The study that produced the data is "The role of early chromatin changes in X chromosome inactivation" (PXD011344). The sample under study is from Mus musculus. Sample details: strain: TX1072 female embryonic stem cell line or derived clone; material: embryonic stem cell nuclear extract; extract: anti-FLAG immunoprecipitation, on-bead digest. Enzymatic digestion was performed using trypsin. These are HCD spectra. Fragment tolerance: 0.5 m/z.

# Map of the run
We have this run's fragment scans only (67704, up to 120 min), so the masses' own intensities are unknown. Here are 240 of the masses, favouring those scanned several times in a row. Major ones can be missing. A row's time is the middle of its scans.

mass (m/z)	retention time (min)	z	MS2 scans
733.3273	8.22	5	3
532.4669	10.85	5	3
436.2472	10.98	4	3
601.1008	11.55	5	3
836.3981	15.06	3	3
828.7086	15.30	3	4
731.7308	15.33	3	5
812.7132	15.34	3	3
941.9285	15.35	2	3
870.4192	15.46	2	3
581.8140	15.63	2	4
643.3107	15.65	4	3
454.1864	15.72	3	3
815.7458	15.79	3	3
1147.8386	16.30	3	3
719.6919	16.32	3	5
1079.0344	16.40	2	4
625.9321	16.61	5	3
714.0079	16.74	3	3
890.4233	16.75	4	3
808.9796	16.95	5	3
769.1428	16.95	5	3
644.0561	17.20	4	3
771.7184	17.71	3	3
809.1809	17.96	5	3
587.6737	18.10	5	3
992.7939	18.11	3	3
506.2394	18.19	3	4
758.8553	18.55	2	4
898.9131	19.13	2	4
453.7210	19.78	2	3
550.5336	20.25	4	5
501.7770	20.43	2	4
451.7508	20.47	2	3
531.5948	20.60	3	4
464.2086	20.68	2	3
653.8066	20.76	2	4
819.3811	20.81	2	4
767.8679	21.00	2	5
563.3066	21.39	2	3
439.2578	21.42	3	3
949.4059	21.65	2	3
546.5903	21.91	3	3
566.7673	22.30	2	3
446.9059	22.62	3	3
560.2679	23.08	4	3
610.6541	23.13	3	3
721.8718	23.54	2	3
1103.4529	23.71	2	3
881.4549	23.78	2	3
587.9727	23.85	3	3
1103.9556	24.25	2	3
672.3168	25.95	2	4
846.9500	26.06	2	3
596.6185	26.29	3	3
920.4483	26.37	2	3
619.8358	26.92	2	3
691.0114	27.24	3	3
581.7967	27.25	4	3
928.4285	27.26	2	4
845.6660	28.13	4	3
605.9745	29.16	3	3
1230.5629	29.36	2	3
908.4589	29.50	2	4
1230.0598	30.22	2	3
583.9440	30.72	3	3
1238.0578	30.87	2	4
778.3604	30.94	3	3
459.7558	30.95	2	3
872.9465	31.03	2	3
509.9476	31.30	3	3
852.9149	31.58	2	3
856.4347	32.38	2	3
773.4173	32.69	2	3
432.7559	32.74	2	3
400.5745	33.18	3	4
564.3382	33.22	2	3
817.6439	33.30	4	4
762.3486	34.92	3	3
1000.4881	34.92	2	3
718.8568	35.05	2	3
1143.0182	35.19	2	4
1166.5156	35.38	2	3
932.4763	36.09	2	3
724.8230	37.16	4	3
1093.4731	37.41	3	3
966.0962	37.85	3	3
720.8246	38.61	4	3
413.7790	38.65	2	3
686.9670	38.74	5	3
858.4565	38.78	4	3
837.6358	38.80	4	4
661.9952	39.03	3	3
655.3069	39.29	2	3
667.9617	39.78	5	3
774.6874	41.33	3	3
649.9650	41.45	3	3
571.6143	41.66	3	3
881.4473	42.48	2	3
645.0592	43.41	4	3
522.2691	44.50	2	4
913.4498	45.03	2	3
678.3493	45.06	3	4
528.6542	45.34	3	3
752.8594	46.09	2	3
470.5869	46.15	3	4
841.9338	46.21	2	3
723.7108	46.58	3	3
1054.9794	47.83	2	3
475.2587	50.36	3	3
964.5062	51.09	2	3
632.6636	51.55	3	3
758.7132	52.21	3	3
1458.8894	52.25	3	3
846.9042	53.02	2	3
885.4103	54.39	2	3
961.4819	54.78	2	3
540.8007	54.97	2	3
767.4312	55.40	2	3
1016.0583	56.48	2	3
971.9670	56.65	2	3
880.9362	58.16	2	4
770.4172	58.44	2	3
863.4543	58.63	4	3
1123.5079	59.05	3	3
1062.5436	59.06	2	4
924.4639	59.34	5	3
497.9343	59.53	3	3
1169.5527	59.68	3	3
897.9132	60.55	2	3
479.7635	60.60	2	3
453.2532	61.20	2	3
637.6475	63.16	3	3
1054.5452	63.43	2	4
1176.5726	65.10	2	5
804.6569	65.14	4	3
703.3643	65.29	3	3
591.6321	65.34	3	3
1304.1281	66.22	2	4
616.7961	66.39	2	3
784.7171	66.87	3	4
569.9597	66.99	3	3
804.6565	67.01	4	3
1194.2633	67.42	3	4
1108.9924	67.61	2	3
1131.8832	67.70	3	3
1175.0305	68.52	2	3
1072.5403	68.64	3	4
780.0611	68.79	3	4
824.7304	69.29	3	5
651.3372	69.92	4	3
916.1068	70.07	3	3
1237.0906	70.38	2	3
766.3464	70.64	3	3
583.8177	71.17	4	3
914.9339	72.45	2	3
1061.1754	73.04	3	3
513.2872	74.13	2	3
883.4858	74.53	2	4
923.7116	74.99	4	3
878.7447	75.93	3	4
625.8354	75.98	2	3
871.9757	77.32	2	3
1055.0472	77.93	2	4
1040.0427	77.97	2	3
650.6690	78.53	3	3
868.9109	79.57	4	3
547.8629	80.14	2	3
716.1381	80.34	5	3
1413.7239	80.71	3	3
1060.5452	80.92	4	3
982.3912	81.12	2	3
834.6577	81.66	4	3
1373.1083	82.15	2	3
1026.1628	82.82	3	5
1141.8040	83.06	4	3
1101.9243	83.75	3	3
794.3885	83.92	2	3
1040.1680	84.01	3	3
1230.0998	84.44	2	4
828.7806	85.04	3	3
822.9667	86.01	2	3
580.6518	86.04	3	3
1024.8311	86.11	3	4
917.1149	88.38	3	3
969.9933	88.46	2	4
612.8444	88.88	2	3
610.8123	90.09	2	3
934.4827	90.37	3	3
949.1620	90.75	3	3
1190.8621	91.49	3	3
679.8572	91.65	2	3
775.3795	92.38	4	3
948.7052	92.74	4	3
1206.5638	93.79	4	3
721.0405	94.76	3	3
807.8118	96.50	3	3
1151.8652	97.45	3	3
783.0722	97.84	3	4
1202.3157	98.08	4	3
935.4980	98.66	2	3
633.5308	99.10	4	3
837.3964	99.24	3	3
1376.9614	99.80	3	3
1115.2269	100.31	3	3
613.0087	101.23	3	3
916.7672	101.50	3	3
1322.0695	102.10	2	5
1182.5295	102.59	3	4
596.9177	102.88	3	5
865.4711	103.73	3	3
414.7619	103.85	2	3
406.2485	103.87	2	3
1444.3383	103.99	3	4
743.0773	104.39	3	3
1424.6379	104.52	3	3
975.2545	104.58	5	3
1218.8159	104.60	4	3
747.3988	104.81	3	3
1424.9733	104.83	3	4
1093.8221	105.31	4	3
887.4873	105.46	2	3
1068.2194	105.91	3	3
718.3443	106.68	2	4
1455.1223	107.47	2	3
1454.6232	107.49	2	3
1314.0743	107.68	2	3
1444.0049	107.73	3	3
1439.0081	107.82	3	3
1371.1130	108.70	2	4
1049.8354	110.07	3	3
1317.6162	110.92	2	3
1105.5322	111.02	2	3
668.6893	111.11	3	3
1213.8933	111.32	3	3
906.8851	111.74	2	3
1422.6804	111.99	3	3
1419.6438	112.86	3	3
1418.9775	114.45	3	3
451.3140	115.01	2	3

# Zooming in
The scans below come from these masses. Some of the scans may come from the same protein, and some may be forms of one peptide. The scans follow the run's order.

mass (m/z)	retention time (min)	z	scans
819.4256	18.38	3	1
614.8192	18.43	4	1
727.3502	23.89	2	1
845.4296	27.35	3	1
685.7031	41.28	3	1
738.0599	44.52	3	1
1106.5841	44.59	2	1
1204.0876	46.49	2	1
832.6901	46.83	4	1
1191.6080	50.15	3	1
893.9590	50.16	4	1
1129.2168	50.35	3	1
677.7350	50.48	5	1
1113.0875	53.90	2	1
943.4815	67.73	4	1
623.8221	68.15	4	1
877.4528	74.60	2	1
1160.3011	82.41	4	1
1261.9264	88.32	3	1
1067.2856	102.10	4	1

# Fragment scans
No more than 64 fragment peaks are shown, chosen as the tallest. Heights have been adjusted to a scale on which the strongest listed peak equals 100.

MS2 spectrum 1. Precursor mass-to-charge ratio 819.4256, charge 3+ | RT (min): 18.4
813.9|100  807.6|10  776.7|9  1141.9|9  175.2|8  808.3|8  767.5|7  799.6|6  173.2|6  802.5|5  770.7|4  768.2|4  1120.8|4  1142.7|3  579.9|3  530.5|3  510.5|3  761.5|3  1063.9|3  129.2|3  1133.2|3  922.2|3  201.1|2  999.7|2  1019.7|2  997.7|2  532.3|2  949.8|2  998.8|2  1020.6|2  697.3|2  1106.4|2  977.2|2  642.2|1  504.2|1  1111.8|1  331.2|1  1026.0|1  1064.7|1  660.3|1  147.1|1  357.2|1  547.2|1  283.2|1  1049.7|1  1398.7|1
Fragment annotation: 175.2 is y1; 530.5 is y8^2; 807.6 is y13^2; 1120.8 is y18^2; 776.7 is y19^3; 1063.9 is b18^2; 1141.9 is b19^2; 761.5 is b19^3
Peptide: ESRLEVQQLQADRDSLQERR
Conf.: strong, 90%
Alternatives: none close
Source protein: Nestin (Nes, Q6P5H2)

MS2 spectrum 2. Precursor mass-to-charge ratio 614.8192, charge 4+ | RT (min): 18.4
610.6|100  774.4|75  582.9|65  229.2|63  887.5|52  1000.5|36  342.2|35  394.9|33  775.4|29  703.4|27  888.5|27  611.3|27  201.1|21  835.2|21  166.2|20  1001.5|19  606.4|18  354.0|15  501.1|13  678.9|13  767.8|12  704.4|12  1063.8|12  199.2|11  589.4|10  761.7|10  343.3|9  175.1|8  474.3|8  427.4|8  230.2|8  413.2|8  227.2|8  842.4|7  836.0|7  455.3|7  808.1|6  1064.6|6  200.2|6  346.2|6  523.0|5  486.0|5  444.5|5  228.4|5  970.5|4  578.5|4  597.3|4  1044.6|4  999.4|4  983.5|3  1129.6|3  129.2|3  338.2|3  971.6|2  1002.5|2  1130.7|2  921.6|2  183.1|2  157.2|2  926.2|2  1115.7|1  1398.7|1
Same neutral mass as scan 1, at another charge and at about the same time. Shared peaks include scan 1's b18^2, b19^3, y1 and y13^2.
Fragment annotation: 175.1 is y1; 166.2 is y2^2; 394.9 is y6^2; 808.1 is y13^2; 842.4 is b7; 970.5 is b8; 486.0 is b8^2; 606.4 is b10^2; 835.2 is b14^2; 1063.8 is b18^2; 761.7 is b19^3; 157.2 is y1-H2O; 199.2 is b2-H2O; 610.6 is precursor-H2O^4; 971.6 is b8 M+1
Peptide: ESRLEVQQLQADRDSLQERR
Conf.: very strong, 98%
Alternatives: none close
Source protein: Nestin (Nes, Q6P5H2)

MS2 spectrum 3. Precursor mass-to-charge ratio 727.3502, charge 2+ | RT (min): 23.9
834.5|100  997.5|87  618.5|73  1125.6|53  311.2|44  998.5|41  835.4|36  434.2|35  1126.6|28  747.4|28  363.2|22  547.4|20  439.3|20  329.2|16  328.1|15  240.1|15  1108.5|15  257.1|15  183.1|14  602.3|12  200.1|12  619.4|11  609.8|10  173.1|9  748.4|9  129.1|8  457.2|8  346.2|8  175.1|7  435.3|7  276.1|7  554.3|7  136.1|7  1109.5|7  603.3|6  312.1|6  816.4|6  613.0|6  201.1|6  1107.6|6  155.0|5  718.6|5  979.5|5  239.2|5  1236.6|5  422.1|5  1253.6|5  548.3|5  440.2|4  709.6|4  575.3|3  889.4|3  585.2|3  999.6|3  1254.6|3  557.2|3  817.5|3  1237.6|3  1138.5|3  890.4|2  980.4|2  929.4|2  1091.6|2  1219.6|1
Fragment annotation: 175.1 is y1; 276.1 is y2; 363.2 is y3; 434.2 is y4; 547.4 is y5; 618.5 is y6; 747.4 is y7; 834.5 is y8; 997.5 is y9; 1125.6 is y10; 1253.6 is y11; 201.1 is b2; 329.2 is b3; 457.2 is b4; 1091.6 is b10; 346.2 is y3-NH3; 816.4 is y8-H2O; 979.5 is y9-H2O; 1107.6 is y10-H2O; 1108.5 is y10-NH3; 554.3 is y10-H2O^2; 1236.6 is y11-NH3; 183.1 is b2-H2O; 311.2 is b3-H2O; 439.3 is b4-H2O; 602.3 is b5-H2O; 889.4 is b8-H2O; 173.1 is a2; 136.1 is imm Y; 435.3 is y4 M+1; 548.3 is y5 M+1; 619.4 is y6 M+1; 748.4 is y7 M+1; 835.4 is y8 M+1; 998.5 is y9 M+1; 1109.5 is y10-NH3 M+1; 1126.6 is y10 M+1; 1237.6 is y11-NH3 M+1; 1254.6 is y11 M+1
Peptide: EAQQYSEALASTR
Conf.: very strong, 99%
Alternatives: none close
Source protein: Golgi-associated plant pathogenesis-related protein 1 (Glipr2, Q9CYL5)

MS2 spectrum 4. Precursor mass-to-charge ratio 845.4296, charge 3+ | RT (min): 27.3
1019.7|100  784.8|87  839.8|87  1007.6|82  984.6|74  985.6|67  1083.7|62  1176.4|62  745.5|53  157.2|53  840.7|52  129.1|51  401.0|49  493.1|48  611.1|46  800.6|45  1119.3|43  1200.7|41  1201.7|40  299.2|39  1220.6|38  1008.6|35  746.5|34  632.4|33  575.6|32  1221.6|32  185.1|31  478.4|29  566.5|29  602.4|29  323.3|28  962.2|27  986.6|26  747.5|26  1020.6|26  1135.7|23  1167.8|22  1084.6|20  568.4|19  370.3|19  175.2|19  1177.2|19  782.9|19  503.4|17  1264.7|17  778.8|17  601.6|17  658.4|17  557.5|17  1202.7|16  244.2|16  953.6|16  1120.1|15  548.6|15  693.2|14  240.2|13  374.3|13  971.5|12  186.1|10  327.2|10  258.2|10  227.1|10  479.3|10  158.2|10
Fragment annotation: 175.2 is y1; 503.4 is y8^2; 632.4 is y10^2; 129.1 is b2^2; 800.6 is b7; 557.5 is b10^2; 1200.7 is b11; 953.6 is b17^2; 157.2 is y1-H2O; 258.2 is y2-H2O; 240.2 is b2-NH3; 401.0 is b7^2 or b11^3; 1201.7 is b11 M+1
Peptide: KQASQTRGQQSAEEDNFKKPTR
Conf.: strong, 90%
Alternatives: SRPYSAGTNGTGAISEPSPPKPSFK at M+1 [very weak, 5%]
Source protein: Mortality factor 4-like protein 2 (Morf4l2, Q9R0Q4)

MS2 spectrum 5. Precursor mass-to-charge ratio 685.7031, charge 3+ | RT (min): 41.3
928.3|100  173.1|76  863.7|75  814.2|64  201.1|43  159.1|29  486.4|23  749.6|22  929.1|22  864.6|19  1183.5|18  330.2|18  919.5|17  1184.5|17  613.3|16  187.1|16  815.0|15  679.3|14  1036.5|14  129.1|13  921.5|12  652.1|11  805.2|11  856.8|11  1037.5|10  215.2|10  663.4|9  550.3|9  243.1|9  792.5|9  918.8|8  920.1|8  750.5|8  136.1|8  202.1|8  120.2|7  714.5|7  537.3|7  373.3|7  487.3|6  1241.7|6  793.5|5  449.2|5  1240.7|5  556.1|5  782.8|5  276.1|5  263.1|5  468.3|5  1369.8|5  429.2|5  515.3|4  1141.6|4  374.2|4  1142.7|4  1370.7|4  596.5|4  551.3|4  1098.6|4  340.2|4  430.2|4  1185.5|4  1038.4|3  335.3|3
Fragment annotation: 276.1 is y2; 486.4 is y4; 556.1 is y9^2; 749.6 is y12^2; 814.2 is y13^2; 863.7 is y14^2; 928.3 is y15^2; 201.1 is b2; 330.2 is b3; 429.2 is b4; 215.2 is b4^2; 129.1 is y1-H2O; 468.3 is y4-H2O; 596.5 is y5-H2O; 805.2 is y13-H2O^2; 173.1 is a2; 919.5 is y15-NH3^2 or y15-H2O^2; 487.3 is y4 M+1
Peptide: SLEVEEEEQRIVKPLEK
Conf.: strong, 90%
Alternatives: none close
Source protein: Nestin (Nes, Q6P5H2)

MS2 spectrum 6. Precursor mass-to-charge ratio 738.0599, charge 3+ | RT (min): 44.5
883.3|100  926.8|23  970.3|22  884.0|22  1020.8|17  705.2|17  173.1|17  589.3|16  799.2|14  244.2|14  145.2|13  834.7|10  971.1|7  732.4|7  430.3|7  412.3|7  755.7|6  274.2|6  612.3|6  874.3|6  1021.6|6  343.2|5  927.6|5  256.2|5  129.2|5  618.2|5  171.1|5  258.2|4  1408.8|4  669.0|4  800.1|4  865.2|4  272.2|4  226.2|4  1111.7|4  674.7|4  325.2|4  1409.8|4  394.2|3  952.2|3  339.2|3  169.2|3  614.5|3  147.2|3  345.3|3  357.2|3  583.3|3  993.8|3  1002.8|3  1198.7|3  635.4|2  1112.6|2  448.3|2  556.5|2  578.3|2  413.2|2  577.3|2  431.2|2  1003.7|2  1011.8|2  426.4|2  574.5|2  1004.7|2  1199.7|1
Fragment annotation: 147.2 is y1; 244.2 is y2; 345.3 is y3; 614.5 is y6; 1111.7 is y10; 1408.8 is y13; 705.2 is y13^2; 755.7 is y14^2; 799.2 is y15^2; 834.7 is y16^2; 883.3 is y17^2; 589.3 is y17^3; 926.8 is y18^2; 970.3 is y19^2; 1020.8 is y20^2; 173.1 is b2; 274.2 is b3; 448.3 is b5; 129.2 is y1-H2O; 226.2 is y2-H2O; 256.2 is b3-H2O; 343.2 is b4-H2O; 430.3 is b5-H2O; 145.2 is a2; 431.2 is b5-H2O M+1; 1112.6 is y10 M+1; 1409.8 is y13 M+1
Peptide: TATSSPASTPLSPMRLPATTPK
Conf.: very strong, 99%
Alternatives: none close
Source protein: Ribosomal RNA processing protein 1 homolog B (Rrp1b, Q91YK2)

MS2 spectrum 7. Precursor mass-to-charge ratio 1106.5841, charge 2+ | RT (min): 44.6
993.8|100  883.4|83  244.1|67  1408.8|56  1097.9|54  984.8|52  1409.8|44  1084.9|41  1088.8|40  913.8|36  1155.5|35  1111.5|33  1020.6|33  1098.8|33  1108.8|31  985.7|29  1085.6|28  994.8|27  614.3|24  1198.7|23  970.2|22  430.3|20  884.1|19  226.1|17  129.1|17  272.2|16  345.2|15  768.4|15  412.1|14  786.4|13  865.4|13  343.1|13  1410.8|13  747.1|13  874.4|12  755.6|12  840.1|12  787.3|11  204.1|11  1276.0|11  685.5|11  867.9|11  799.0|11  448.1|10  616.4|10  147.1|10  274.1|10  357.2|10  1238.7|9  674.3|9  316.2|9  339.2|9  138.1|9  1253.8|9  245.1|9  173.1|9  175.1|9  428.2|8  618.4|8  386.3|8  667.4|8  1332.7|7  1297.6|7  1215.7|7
The same neutral mass as scan 6, at another charge and at about the same time. The peaks in common include scan 6's y3, y6, y10, y13, y14^2, y15^2, y19^2 and y20^2.
Fragment annotation: 147.1 is y1; 244.1 is y2; 345.2 is y3; 614.3 is y6; 1111.5 is y10; 1408.8 is y13; 755.6 is y14^2; 799.0 is y15^2; 970.2 is y19^2; 1020.6 is y20^2; 173.1 is b2; 274.1 is b3; 448.1 is b5; 616.4 is b7; 129.1 is y1-H2O; 226.1 is y2-H2O; 428.2 is y4-H2O; 865.4 is y8-H2O; 343.1 is b4-H2O; 430.3 is b5-H2O; 685.5 is b8-H2O; 786.4 is b9-H2O; 1198.7 is y11 or b13; 1097.9 is precursor-H2O^2; 1409.8 is y13 M+1
Peptide: TATSSPASTPLSPMRLPATTPK
Conf.: very strong, 99%
Alternatives: none close
Source protein: Ribosomal RNA processing protein 1 homolog B (Rrp1b, Q91YK2)

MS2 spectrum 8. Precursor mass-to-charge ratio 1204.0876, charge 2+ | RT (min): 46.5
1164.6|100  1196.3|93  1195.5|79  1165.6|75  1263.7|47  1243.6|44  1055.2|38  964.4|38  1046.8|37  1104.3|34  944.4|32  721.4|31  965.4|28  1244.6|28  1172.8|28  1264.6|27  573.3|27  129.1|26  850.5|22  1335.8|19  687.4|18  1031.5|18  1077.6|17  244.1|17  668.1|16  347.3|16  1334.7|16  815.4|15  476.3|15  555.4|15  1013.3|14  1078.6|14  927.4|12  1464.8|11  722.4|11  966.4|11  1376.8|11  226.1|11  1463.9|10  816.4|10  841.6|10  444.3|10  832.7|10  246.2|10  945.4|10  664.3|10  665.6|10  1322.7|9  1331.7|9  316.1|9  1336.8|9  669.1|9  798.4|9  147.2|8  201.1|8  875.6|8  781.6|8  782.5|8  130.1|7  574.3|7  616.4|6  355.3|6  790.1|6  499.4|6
Fragment annotation: 147.2 is y1; 246.2 is y2; 347.3 is y3; 476.3 is y4; 664.3 is y6; 721.4 is y7; 850.5 is y8; 964.4 is y9; 1077.6 is y10; 1164.6 is y11; 1263.7 is y12; 1376.8 is y13; 1463.9 is y14; 1046.8 is y19^2; 1104.3 is y20^2; 201.1 is b2; 316.1 is b3; 444.3 is b4; 573.3 is b5; 687.4 is b6; 815.4 is b7; 944.4 is b8; 1031.5 is b9; 1243.6 is b11; 129.1 is y1-H2O; 555.4 is b5-H2O; 798.4 is b7-NH3; 927.4 is b8-NH3; 1195.5 is precursor-H2O^2; 574.3 is b5 M+1; 722.4 is y7 M+1; 816.4 is b7 M+1; 945.4 is b8 M+1; 965.4 is y9 M+1; 1078.6 is y10 M+1; 1165.6 is y11 M+1; 1244.6 is b11 M+1; 1264.6 is y12 M+1; 1464.8 is y14 M+1
Peptide: SLDKENQESLVSLNEGGMETVK
Conf.: very strong, 99%
Alternatives: none close
Source protein: Nestin (Nes, Q6P5H2)

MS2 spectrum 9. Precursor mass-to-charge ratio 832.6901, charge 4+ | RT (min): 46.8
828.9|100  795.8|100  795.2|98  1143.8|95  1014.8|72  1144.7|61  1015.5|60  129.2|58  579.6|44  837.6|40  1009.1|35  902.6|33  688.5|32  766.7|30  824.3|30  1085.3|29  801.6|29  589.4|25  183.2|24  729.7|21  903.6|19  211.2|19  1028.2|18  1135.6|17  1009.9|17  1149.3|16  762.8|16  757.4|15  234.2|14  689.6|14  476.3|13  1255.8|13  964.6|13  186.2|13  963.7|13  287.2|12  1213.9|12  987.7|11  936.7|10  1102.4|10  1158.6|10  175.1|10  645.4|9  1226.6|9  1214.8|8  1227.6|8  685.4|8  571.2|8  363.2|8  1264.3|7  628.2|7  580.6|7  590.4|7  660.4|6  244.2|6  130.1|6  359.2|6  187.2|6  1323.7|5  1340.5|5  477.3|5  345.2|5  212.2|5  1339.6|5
Fragment annotation: 234.2 is y2; 363.2 is y3; 476.3 is y4; 589.4 is y5; 688.5 is y6; 801.6 is y7; 902.6 is y8; 1102.4 is y19^2; 1014.8 is y26^3; 287.2 is b3; 963.7 is b17^2; 1028.2 is b18^2; 1085.3 is b19^2; 1149.3 is b20^2; 766.7 is b20^3; 1213.9 is b21^2; 1264.3 is b22^2; 129.2 is y1-H2O; 1323.7 is b12-H2O; 1226.6 is a11; 477.3 is y4 M+1; 590.4 is y5 M+1; 689.6 is y6 M+1; 903.6 is y8 M+1
Peptide: TGKPLEKENQESLRSLDENQETIVLLESK
Conf.: very strong, 99%
Alternatives: none close
Source protein: Nestin (Nes, Q6P5H2)

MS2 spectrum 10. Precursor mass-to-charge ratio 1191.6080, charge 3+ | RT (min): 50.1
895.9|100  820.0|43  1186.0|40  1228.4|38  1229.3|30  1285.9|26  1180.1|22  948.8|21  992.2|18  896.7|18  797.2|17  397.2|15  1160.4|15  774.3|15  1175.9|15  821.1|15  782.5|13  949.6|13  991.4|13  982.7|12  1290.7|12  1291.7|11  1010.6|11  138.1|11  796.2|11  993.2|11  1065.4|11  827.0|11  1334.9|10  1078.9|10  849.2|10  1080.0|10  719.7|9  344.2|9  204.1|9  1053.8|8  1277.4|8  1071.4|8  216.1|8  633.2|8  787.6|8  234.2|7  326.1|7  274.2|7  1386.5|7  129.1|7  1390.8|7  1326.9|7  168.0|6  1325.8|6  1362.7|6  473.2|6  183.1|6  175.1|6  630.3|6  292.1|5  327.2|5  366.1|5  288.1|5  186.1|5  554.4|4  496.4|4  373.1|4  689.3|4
Fragment annotation: 175.1 is y1; 274.2 is y2; 630.3 is y5; 782.5 is y13^2; 895.9 is y15^2; 1180.1 is y20^2; 1228.4 is y21^2; 1334.9 is y23^2; 1010.6 is y26^3; 1325.8 is y23-H2O^2; 397.2 is b4-H2O
Peptide: AVEDEQMTVNPPEKVDPELPKPLRNDQEVVR at M+1
Conf.: moderate, 65%
Alternatives: AVEDEQMTVNPPEKVDPELPKPLRN(deam)DQEVVR [very weak, 15%]; AVEDEQMTVN(deam)PPEKVDPELPKPLRNDQEVVR [very weak, 5%]
Source protein: Nestin (Nes, Q6P5H2)

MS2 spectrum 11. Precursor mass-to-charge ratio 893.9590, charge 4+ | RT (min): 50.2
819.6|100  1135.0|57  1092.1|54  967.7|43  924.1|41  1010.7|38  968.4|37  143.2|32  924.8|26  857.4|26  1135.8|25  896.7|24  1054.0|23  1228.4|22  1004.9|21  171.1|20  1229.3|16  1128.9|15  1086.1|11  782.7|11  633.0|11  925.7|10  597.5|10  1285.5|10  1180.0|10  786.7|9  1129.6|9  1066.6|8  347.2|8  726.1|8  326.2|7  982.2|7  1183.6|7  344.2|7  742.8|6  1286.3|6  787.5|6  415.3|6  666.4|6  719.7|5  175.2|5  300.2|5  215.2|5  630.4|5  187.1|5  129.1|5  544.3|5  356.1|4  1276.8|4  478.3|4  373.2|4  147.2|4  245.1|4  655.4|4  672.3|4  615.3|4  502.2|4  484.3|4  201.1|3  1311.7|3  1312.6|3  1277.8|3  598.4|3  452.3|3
Fragment annotation: 175.2 is y1; 187.1 is y3^2; 502.2 is y4; 630.4 is y5; 726.1 is y12^2; 782.7 is y13^2; 597.5 is y15^3; 1066.6 is y18^2; 1180.0 is y20^2; 1228.4 is y21^2; 1285.5 is y22^2; 857.4 is y22^3; 924.1 is y24^3; 967.7 is y25^3; 1010.7 is y26^3; 1135.0 is y29^3; 171.1 is b2; 300.2 is b3; 415.3 is b4; 544.3 is b5; 672.3 is b6; 1311.7 is b12; 1004.9 is b18^2; 484.3 is y4-H2O; 655.4 is b6-NH3; 143.2 is a2; 1312.6 is b12 M+1
Peptide: AVEDEQMTVNPPEKVDPELPKPLRNDQEVVR at M+1
Conf.: very strong, 98%
Alternatives: none close
Source protein: Nestin (Nes, Q6P5H2)

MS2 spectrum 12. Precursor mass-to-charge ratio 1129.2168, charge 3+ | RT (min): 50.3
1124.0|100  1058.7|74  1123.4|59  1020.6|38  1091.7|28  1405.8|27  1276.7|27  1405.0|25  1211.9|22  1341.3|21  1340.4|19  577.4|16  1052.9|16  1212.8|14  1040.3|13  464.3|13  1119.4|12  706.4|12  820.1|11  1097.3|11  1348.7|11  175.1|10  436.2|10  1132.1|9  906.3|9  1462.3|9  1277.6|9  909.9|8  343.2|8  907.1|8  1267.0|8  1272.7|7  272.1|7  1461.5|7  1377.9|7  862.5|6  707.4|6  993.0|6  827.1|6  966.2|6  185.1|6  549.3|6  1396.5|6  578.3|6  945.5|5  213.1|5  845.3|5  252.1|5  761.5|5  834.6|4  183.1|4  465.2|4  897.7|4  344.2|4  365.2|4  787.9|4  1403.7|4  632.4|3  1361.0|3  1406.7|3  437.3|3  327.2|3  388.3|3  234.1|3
Fragment annotation: 175.1 is y1; 632.4 is y5; 761.5 is y6; 1277.6 is y10; 1348.7 is y11; 787.9 is y13^2; 909.9 is y15^2; 966.2 is y16^2; 1211.9 is y20^2; 1276.7 is y21^2; 1340.4 is y22^2; 1405.0 is y23^2; 1020.6 is y25^3; 1058.7 is y26^3; 1091.7 is y27^3; 213.1 is b2; 327.2 is b3; 464.3 is b4; 577.4 is b5; 706.4 is b6; 834.6 is b7; 906.3 is b15^2; 1119.4 is b19^2; 1377.9 is b23^2; 388.3 is y3-NH3; 945.5 is b8-H2O; 185.1 is a2; 549.3 is a5; 1123.4 is precursor-H2O^3; 465.2 is b4 M+1; 578.3 is b5 M+1; 707.4 is b6 M+1
Peptide: IVNHLEKESQ(deam)EFLRSPEAEEEEEQVMVR
Conf.: weak, 40%
Alternatives: IVNHLEKESQEFLRSPEAEEEEEQVMVR at M+1 [very weak, 15%]
Source protein: Nestin (Nes, Q6P5H2), if the peptide is right

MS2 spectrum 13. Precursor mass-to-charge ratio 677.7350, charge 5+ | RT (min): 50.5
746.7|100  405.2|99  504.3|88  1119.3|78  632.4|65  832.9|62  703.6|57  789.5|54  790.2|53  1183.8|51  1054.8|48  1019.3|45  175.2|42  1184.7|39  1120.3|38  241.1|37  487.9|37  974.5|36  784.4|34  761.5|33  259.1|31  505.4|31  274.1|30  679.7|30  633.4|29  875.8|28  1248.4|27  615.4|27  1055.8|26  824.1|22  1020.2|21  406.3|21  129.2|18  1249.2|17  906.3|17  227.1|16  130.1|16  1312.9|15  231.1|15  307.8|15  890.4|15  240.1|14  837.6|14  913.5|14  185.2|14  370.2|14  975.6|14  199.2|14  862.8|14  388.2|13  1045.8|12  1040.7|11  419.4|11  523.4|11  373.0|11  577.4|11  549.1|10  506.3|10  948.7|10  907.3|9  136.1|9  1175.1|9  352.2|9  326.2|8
Fragment annotation: 175.2 is y1; 274.1 is y2; 405.2 is y3; 504.3 is y4; 632.4 is y5; 761.5 is y6; 890.4 is y7; 974.5 is y24^3; 577.4 is b5; 784.4 is b13^2; 862.8 is b14^2; 906.3 is b15^2; 1019.3 is b17^2; 679.7 is b17^3; 1054.8 is b18^2; 703.6 is b18^3; 1119.3 is b19^2; 746.7 is b19^3; 1183.8 is b20^2; 789.5 is b20^3; 1248.4 is b21^2; 1312.9 is b22^2; 875.8 is b22^3; 388.2 is y3-NH3; 615.4 is y5-NH3; 1045.8 is b18-H2O^2; 185.2 is a2; 1175.1 is b20-NH3^2 or b20-H2O^2; 406.3 is y3 M+1; 505.4 is y4 M+1; 633.4 is y5 M+1
Peptide: IVNHLEKESQEFLRSPEAEEEEEQVMVR
Conf.: very strong, 99%
Alternatives: none close
Source protein: Nestin (Nes, Q6P5H2)

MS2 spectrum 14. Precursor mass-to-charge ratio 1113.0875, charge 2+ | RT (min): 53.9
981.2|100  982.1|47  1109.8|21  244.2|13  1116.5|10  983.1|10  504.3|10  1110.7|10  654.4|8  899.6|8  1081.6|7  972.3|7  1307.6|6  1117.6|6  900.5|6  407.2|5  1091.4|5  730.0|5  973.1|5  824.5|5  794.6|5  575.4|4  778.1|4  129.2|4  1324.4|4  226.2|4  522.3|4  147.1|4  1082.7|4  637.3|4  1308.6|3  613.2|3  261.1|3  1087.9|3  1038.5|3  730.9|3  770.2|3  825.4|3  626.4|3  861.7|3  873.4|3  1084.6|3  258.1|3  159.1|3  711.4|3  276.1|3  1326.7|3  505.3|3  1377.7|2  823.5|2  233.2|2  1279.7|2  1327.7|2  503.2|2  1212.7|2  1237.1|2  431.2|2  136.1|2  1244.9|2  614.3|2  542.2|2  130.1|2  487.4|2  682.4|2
Fragment annotation: 147.1 is y1; 244.2 is y2; 407.2 is y3; 504.3 is y4; 575.4 is y5; 1116.5 is y10; 1326.7 is y12; 711.4 is b7; 899.6 is b9; 1109.8 is b11; 129.2 is y1-H2O; 226.2 is y2-H2O; 1212.7 is y11-NH3; 136.1 is imm Y; 505.3 is y4 M+1; 1110.7 is b11 M+1; 1117.6 is y10 M+1; 1327.7 is y12 M+1
Peptide: ARTPTLASTPIPPMSEAPYPK
Conf.: strong, 90%
Alternatives: none close
Source protein: Nestin (Nes, Q6P5H2)

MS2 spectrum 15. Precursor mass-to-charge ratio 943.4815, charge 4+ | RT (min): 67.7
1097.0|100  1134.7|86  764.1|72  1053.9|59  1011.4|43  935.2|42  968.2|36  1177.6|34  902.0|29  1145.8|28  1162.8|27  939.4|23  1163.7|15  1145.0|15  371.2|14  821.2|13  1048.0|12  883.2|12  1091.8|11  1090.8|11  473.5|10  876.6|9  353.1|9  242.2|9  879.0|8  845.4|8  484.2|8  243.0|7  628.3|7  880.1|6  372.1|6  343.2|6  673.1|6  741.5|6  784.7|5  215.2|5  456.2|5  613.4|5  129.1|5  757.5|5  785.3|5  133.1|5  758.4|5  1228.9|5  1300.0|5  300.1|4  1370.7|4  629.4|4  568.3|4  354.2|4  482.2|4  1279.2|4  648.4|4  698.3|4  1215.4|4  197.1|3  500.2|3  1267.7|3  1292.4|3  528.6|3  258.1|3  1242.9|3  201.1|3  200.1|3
Fragment annotation: 648.4 is y6; 473.5 is y9^2; 876.6 is y16^2; 1097.0 is y19^2; 1145.0 is y20^2; 764.1 is y20^3; 845.4 is y22^3; 883.2 is y23^3; 902.0 is y24^3; 935.2 is y25^3; 968.2 is y26^3; 1053.9 is y28^3; 1177.6 is y31^3; 242.2 is b3; 371.2 is b4; 484.2 is b5; 613.4 is b6; 741.5 is b7; 1090.8 is y29-H2O^3; 353.1 is b4-H2O; 343.2 is a4; 939.4 is precursor-H2O^4
Peptide: AGLELEQEVVGLEDPRHFAREEAIHPSLGEESVK
Conf.: very strong, 99%
Alternatives: none close
Source protein: Nestin (Nes, Q6P5H2)

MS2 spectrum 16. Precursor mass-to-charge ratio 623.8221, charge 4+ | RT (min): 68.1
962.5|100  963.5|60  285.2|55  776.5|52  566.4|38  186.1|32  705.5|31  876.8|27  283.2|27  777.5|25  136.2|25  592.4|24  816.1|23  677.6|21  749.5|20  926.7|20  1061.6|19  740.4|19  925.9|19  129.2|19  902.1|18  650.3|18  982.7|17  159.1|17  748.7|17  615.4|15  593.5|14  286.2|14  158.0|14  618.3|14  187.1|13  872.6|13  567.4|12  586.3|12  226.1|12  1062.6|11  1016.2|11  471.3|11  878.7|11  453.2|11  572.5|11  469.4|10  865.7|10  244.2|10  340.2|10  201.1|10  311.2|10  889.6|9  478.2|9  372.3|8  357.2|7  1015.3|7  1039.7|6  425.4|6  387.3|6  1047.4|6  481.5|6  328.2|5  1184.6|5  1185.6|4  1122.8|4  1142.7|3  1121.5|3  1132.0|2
Fragment annotation: 372.3 is y3; 469.4 is y4; 566.4 is y5; 1184.6 is y10; 816.1 is y14^2; 865.7 is y15^2; 615.4 is y16^3; 311.2 is b2; 650.3 is b6; 572.5 is b11-H2O^2; 283.2 is a2; 136.2 is imm Y; 567.4 is y5 M+1; 1185.6 is y10 M+1
Peptide: YFPAGNIVNQGFFEENVPPPKK
Conf.: strong, 90%
Alternatives: none close
Source protein: Golgi-associated plant pathogenesis-related protein 1 (Glipr2, Q9CYL5)

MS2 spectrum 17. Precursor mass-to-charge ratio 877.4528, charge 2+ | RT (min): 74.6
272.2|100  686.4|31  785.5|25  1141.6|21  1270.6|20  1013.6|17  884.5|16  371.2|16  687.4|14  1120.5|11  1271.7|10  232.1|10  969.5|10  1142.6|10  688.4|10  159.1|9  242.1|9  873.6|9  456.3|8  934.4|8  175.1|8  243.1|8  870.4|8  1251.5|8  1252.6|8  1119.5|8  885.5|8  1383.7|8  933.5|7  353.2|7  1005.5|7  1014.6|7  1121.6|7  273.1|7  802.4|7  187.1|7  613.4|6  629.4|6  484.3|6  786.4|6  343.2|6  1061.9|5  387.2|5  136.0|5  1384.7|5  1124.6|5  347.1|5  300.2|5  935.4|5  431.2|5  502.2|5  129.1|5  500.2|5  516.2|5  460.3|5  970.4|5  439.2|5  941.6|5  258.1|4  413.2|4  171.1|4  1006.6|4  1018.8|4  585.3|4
Relative to scan 15, this peptide measures about 2017.01 Da lighter. Recurring here: that scan's b3, b4, b5 and b6.
Fragment annotation: 175.1 is y1; 272.2 is y2; 387.2 is y3; 516.2 is y4; 629.4 is y5; 686.4 is y6; 785.5 is y7; 884.5 is y8; 1013.6 is y9; 1141.6 is y10; 1270.6 is y11; 1383.7 is y12; 129.1 is b2; 242.1 is b3; 371.2 is b4; 484.3 is b5; 613.4 is b6; 870.4 is b8; 969.5 is b9; 1124.6 is y10-NH3; 353.2 is b4-H2O; 343.2 is a4; 456.3 is a5; 585.3 is a6; 941.6 is a9; 687.4 is y6 M+1; 786.4 is y7 M+1; 885.5 is y8 M+1; 970.4 is b9 M+1; 1014.6 is y9 M+1; 1142.6 is y10 M+1; 1271.7 is y11 M+1; 1384.7 is y12 M+1
Peptide: AGLELEQEVVGLEDPR
Conf.: very strong, 99%
Alternatives: none close
Source protein: Nestin (Nes, Q6P5H2)

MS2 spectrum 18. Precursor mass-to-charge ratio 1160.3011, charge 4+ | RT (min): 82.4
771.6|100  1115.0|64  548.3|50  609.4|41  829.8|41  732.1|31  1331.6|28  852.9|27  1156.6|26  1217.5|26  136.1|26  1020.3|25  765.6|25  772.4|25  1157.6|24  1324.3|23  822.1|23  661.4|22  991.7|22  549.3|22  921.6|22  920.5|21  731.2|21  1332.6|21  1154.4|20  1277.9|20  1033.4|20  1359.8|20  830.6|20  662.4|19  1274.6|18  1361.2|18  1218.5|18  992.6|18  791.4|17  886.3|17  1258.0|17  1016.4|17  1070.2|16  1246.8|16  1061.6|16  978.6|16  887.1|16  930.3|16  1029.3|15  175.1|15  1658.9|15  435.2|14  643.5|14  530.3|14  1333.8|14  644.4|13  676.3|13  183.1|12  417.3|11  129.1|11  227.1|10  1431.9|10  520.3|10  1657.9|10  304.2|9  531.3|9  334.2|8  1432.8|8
Fragment annotation: 175.1 is y1; 304.2 is y2; 417.3 is y3; 548.3 is y4; 676.3 is y5; 791.4 is y6; 920.5 is y7; 1217.5 is y10; 609.4 is y10^2; 1274.6 is y11; 1331.6 is y12; 771.6 is y14^2; 852.9 is y15^2; 765.6 is b13^2; 822.1 is b14^2; 1033.4 is b26^3; 530.3 is y4-H2O; 227.1 is b2-NH3; 136.1 is imm Y; 549.3 is y4 M+1; 1218.5 is y10 M+1; 1332.6 is y12 M+1
Peptide: ENQEVVRSSEEQNLESLITFKEESQYPLGGPEAEDQMLER
Conf.: very strong, 99%
Alternatives: none close
Source protein: Nestin (Nes, Q6P5H2)

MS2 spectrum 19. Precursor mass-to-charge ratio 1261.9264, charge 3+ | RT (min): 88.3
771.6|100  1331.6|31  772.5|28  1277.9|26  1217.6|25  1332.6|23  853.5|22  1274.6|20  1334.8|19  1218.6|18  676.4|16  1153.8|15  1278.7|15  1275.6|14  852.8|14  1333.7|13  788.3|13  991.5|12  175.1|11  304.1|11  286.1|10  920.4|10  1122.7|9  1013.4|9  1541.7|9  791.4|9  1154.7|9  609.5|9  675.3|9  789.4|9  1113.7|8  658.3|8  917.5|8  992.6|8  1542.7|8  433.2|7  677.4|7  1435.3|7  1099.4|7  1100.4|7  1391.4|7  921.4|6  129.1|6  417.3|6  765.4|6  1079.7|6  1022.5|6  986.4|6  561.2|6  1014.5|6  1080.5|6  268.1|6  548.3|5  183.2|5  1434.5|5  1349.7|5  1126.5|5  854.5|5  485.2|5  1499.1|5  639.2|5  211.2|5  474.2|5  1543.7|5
Against scan 18, the neutral mass is about 854.42 Da lighter. Shared peaks include scan 18's y4, y5, y6, y7, y10, y10^2, y11 and y14^2.
Fragment annotation: 417.3 is y3; 548.3 is y4; 676.4 is y5; 791.4 is y6; 920.4 is y7; 991.5 is y8; 1217.6 is y10; 609.5 is y10^2; 1274.6 is y11; 1541.7 is y14; 771.6 is y14^2; 1153.8 is y20^2; 1277.9 is y22^2; 433.2 is b4; 561.2 is b5; 675.3 is b6; 788.3 is b7; 986.4 is b9-H2O; 1099.4 is b10-H2O; 175.1 is b2 or y1; 286.1 is b3-H2O or y2-H2O; 304.1 is y2 or b3; 658.3 is b6-NH3 or y5-H2O; 1331.6 is y12 or b12; 677.4 is y5 M+1; 921.4 is y7 M+1; 992.6 is y8 M+1; 1218.6 is y10 M+1; 1275.6 is y11 M+1; 1542.7 is y14 M+1
Peptide: SSEEQNLESLITFKEESQYPLGGPEAEDQMLER
Conf.: very strong, 99%
Alternatives: none close
Source protein: Nestin (Nes, Q6P5H2)

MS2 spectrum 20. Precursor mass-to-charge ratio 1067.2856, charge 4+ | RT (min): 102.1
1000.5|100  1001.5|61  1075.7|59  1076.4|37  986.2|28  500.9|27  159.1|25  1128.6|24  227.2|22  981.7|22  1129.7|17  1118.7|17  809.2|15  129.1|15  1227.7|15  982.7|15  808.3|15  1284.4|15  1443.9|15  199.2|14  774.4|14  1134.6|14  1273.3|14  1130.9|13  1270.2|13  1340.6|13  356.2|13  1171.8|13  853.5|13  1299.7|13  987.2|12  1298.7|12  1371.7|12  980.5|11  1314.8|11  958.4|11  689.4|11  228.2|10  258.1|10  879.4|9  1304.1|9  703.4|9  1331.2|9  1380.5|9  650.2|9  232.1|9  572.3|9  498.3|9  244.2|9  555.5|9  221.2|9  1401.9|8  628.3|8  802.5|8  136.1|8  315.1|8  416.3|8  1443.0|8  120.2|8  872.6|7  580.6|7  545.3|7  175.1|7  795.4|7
Fragment annotation: 175.1 is y1; 232.1 is y2; 416.3 is y4; 545.3 is y5; 703.4 is y7; 774.4 is y8; 1000.5 is y10; 500.9 is y10^2; 1128.6 is y11; 1314.8 is y12; 1371.7 is y13; 1443.0 is y14; 1401.9 is y26^2; 1304.1 is y37^3; 227.2 is b2; 356.2 is b3; 853.5 is b8; 986.2 is b18^2; 628.3 is y6-H2O; 199.2 is a2; 159.1 is imm W; 1001.5 is y10 M+1; 1129.7 is y11 M+1
Peptide: LLEPCSPIPILTDAHELQPQAEGIQEAGWQPEAGTEALGR at M+1
Conf.: moderate, 80%
Alternatives: none close
Source protein: Nestin (Nes, Q6P5H2), if the peptide is right

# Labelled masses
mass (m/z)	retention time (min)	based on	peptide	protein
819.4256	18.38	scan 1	ESRLEVQQLQADRDSLQERR	Nes
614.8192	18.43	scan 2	ESRLEVQQLQADRDSLQERR	Nes
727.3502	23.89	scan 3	EAQQYSEALASTR	Glipr2
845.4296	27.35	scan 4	KQASQTRGQQSAEEDNFKKPTR	Morf4l2
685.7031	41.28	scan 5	SLEVEEEEQRIVKPLEK	Nes
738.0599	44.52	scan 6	TATSSPASTPLSPMRLPATTPK	Rrp1b
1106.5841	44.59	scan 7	TATSSPASTPLSPMRLPATTPK	Rrp1b
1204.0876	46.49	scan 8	SLDKENQESLVSLNEGGMETVK	Nes
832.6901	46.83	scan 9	TGKPLEKENQESLRSLDENQETIVLLESK	Nes
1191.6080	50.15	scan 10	AVEDEQMTVNPPEKVDPELPKPLRNDQEVVR at M+1 (uncertain)	Nes
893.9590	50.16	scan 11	AVEDEQMTVNPPEKVDPELPKPLRNDQEVVR at M+1	Nes
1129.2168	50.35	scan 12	IVNHLEKESQ(deam)EFLRSPEAEEEEEQVMVR (only a guess)	Nes, if the peptide is right
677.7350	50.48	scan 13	IVNHLEKESQEFLRSPEAEEEEEQVMVR	Nes
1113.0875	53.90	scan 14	ARTPTLASTPIPPMSEAPYPK	Nes
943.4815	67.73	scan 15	AGLELEQEVVGLEDPRHFAREEAIHPSLGEESVK	Nes
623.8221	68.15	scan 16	YFPAGNIVNQGFFEENVPPPKK	Glipr2
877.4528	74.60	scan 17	AGLELEQEVVGLEDPR	Nes
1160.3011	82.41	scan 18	ENQEVVRSSEEQNLESLITFKEESQYPLGGPEAEDQMLER	Nes
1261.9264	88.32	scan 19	SSEEQNLESLITFKEESQYPLGGPEAEDQMLER	Nes
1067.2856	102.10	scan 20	LLEPCSPIPILTDAHELQPQAEGIQEAGWQPEAGTEALGR at M+1 (uncertain)	Nes, if the peptide is right

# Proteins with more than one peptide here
- Scans 1, 2, 5, 8, 9, 10, 11, 13, 14, 15, 17, 18 and 19: 11 peptides of Nestin (Nes, Q6P5H2). These scans cover residues 221-240, 381-401, 637-676, 827-855, 862-878, 949-976, 1053-1105 and 1354-1387 of its 1864 residues. Scans 12 and 20 may belong here too.
- Scans 3 and 16: 2 peptides of Golgi-associated plant pathogenesis-related protein 1 (Glipr2, Q9CYL5). These scans cover residues 38-50 and 133-154 of its 154 residues.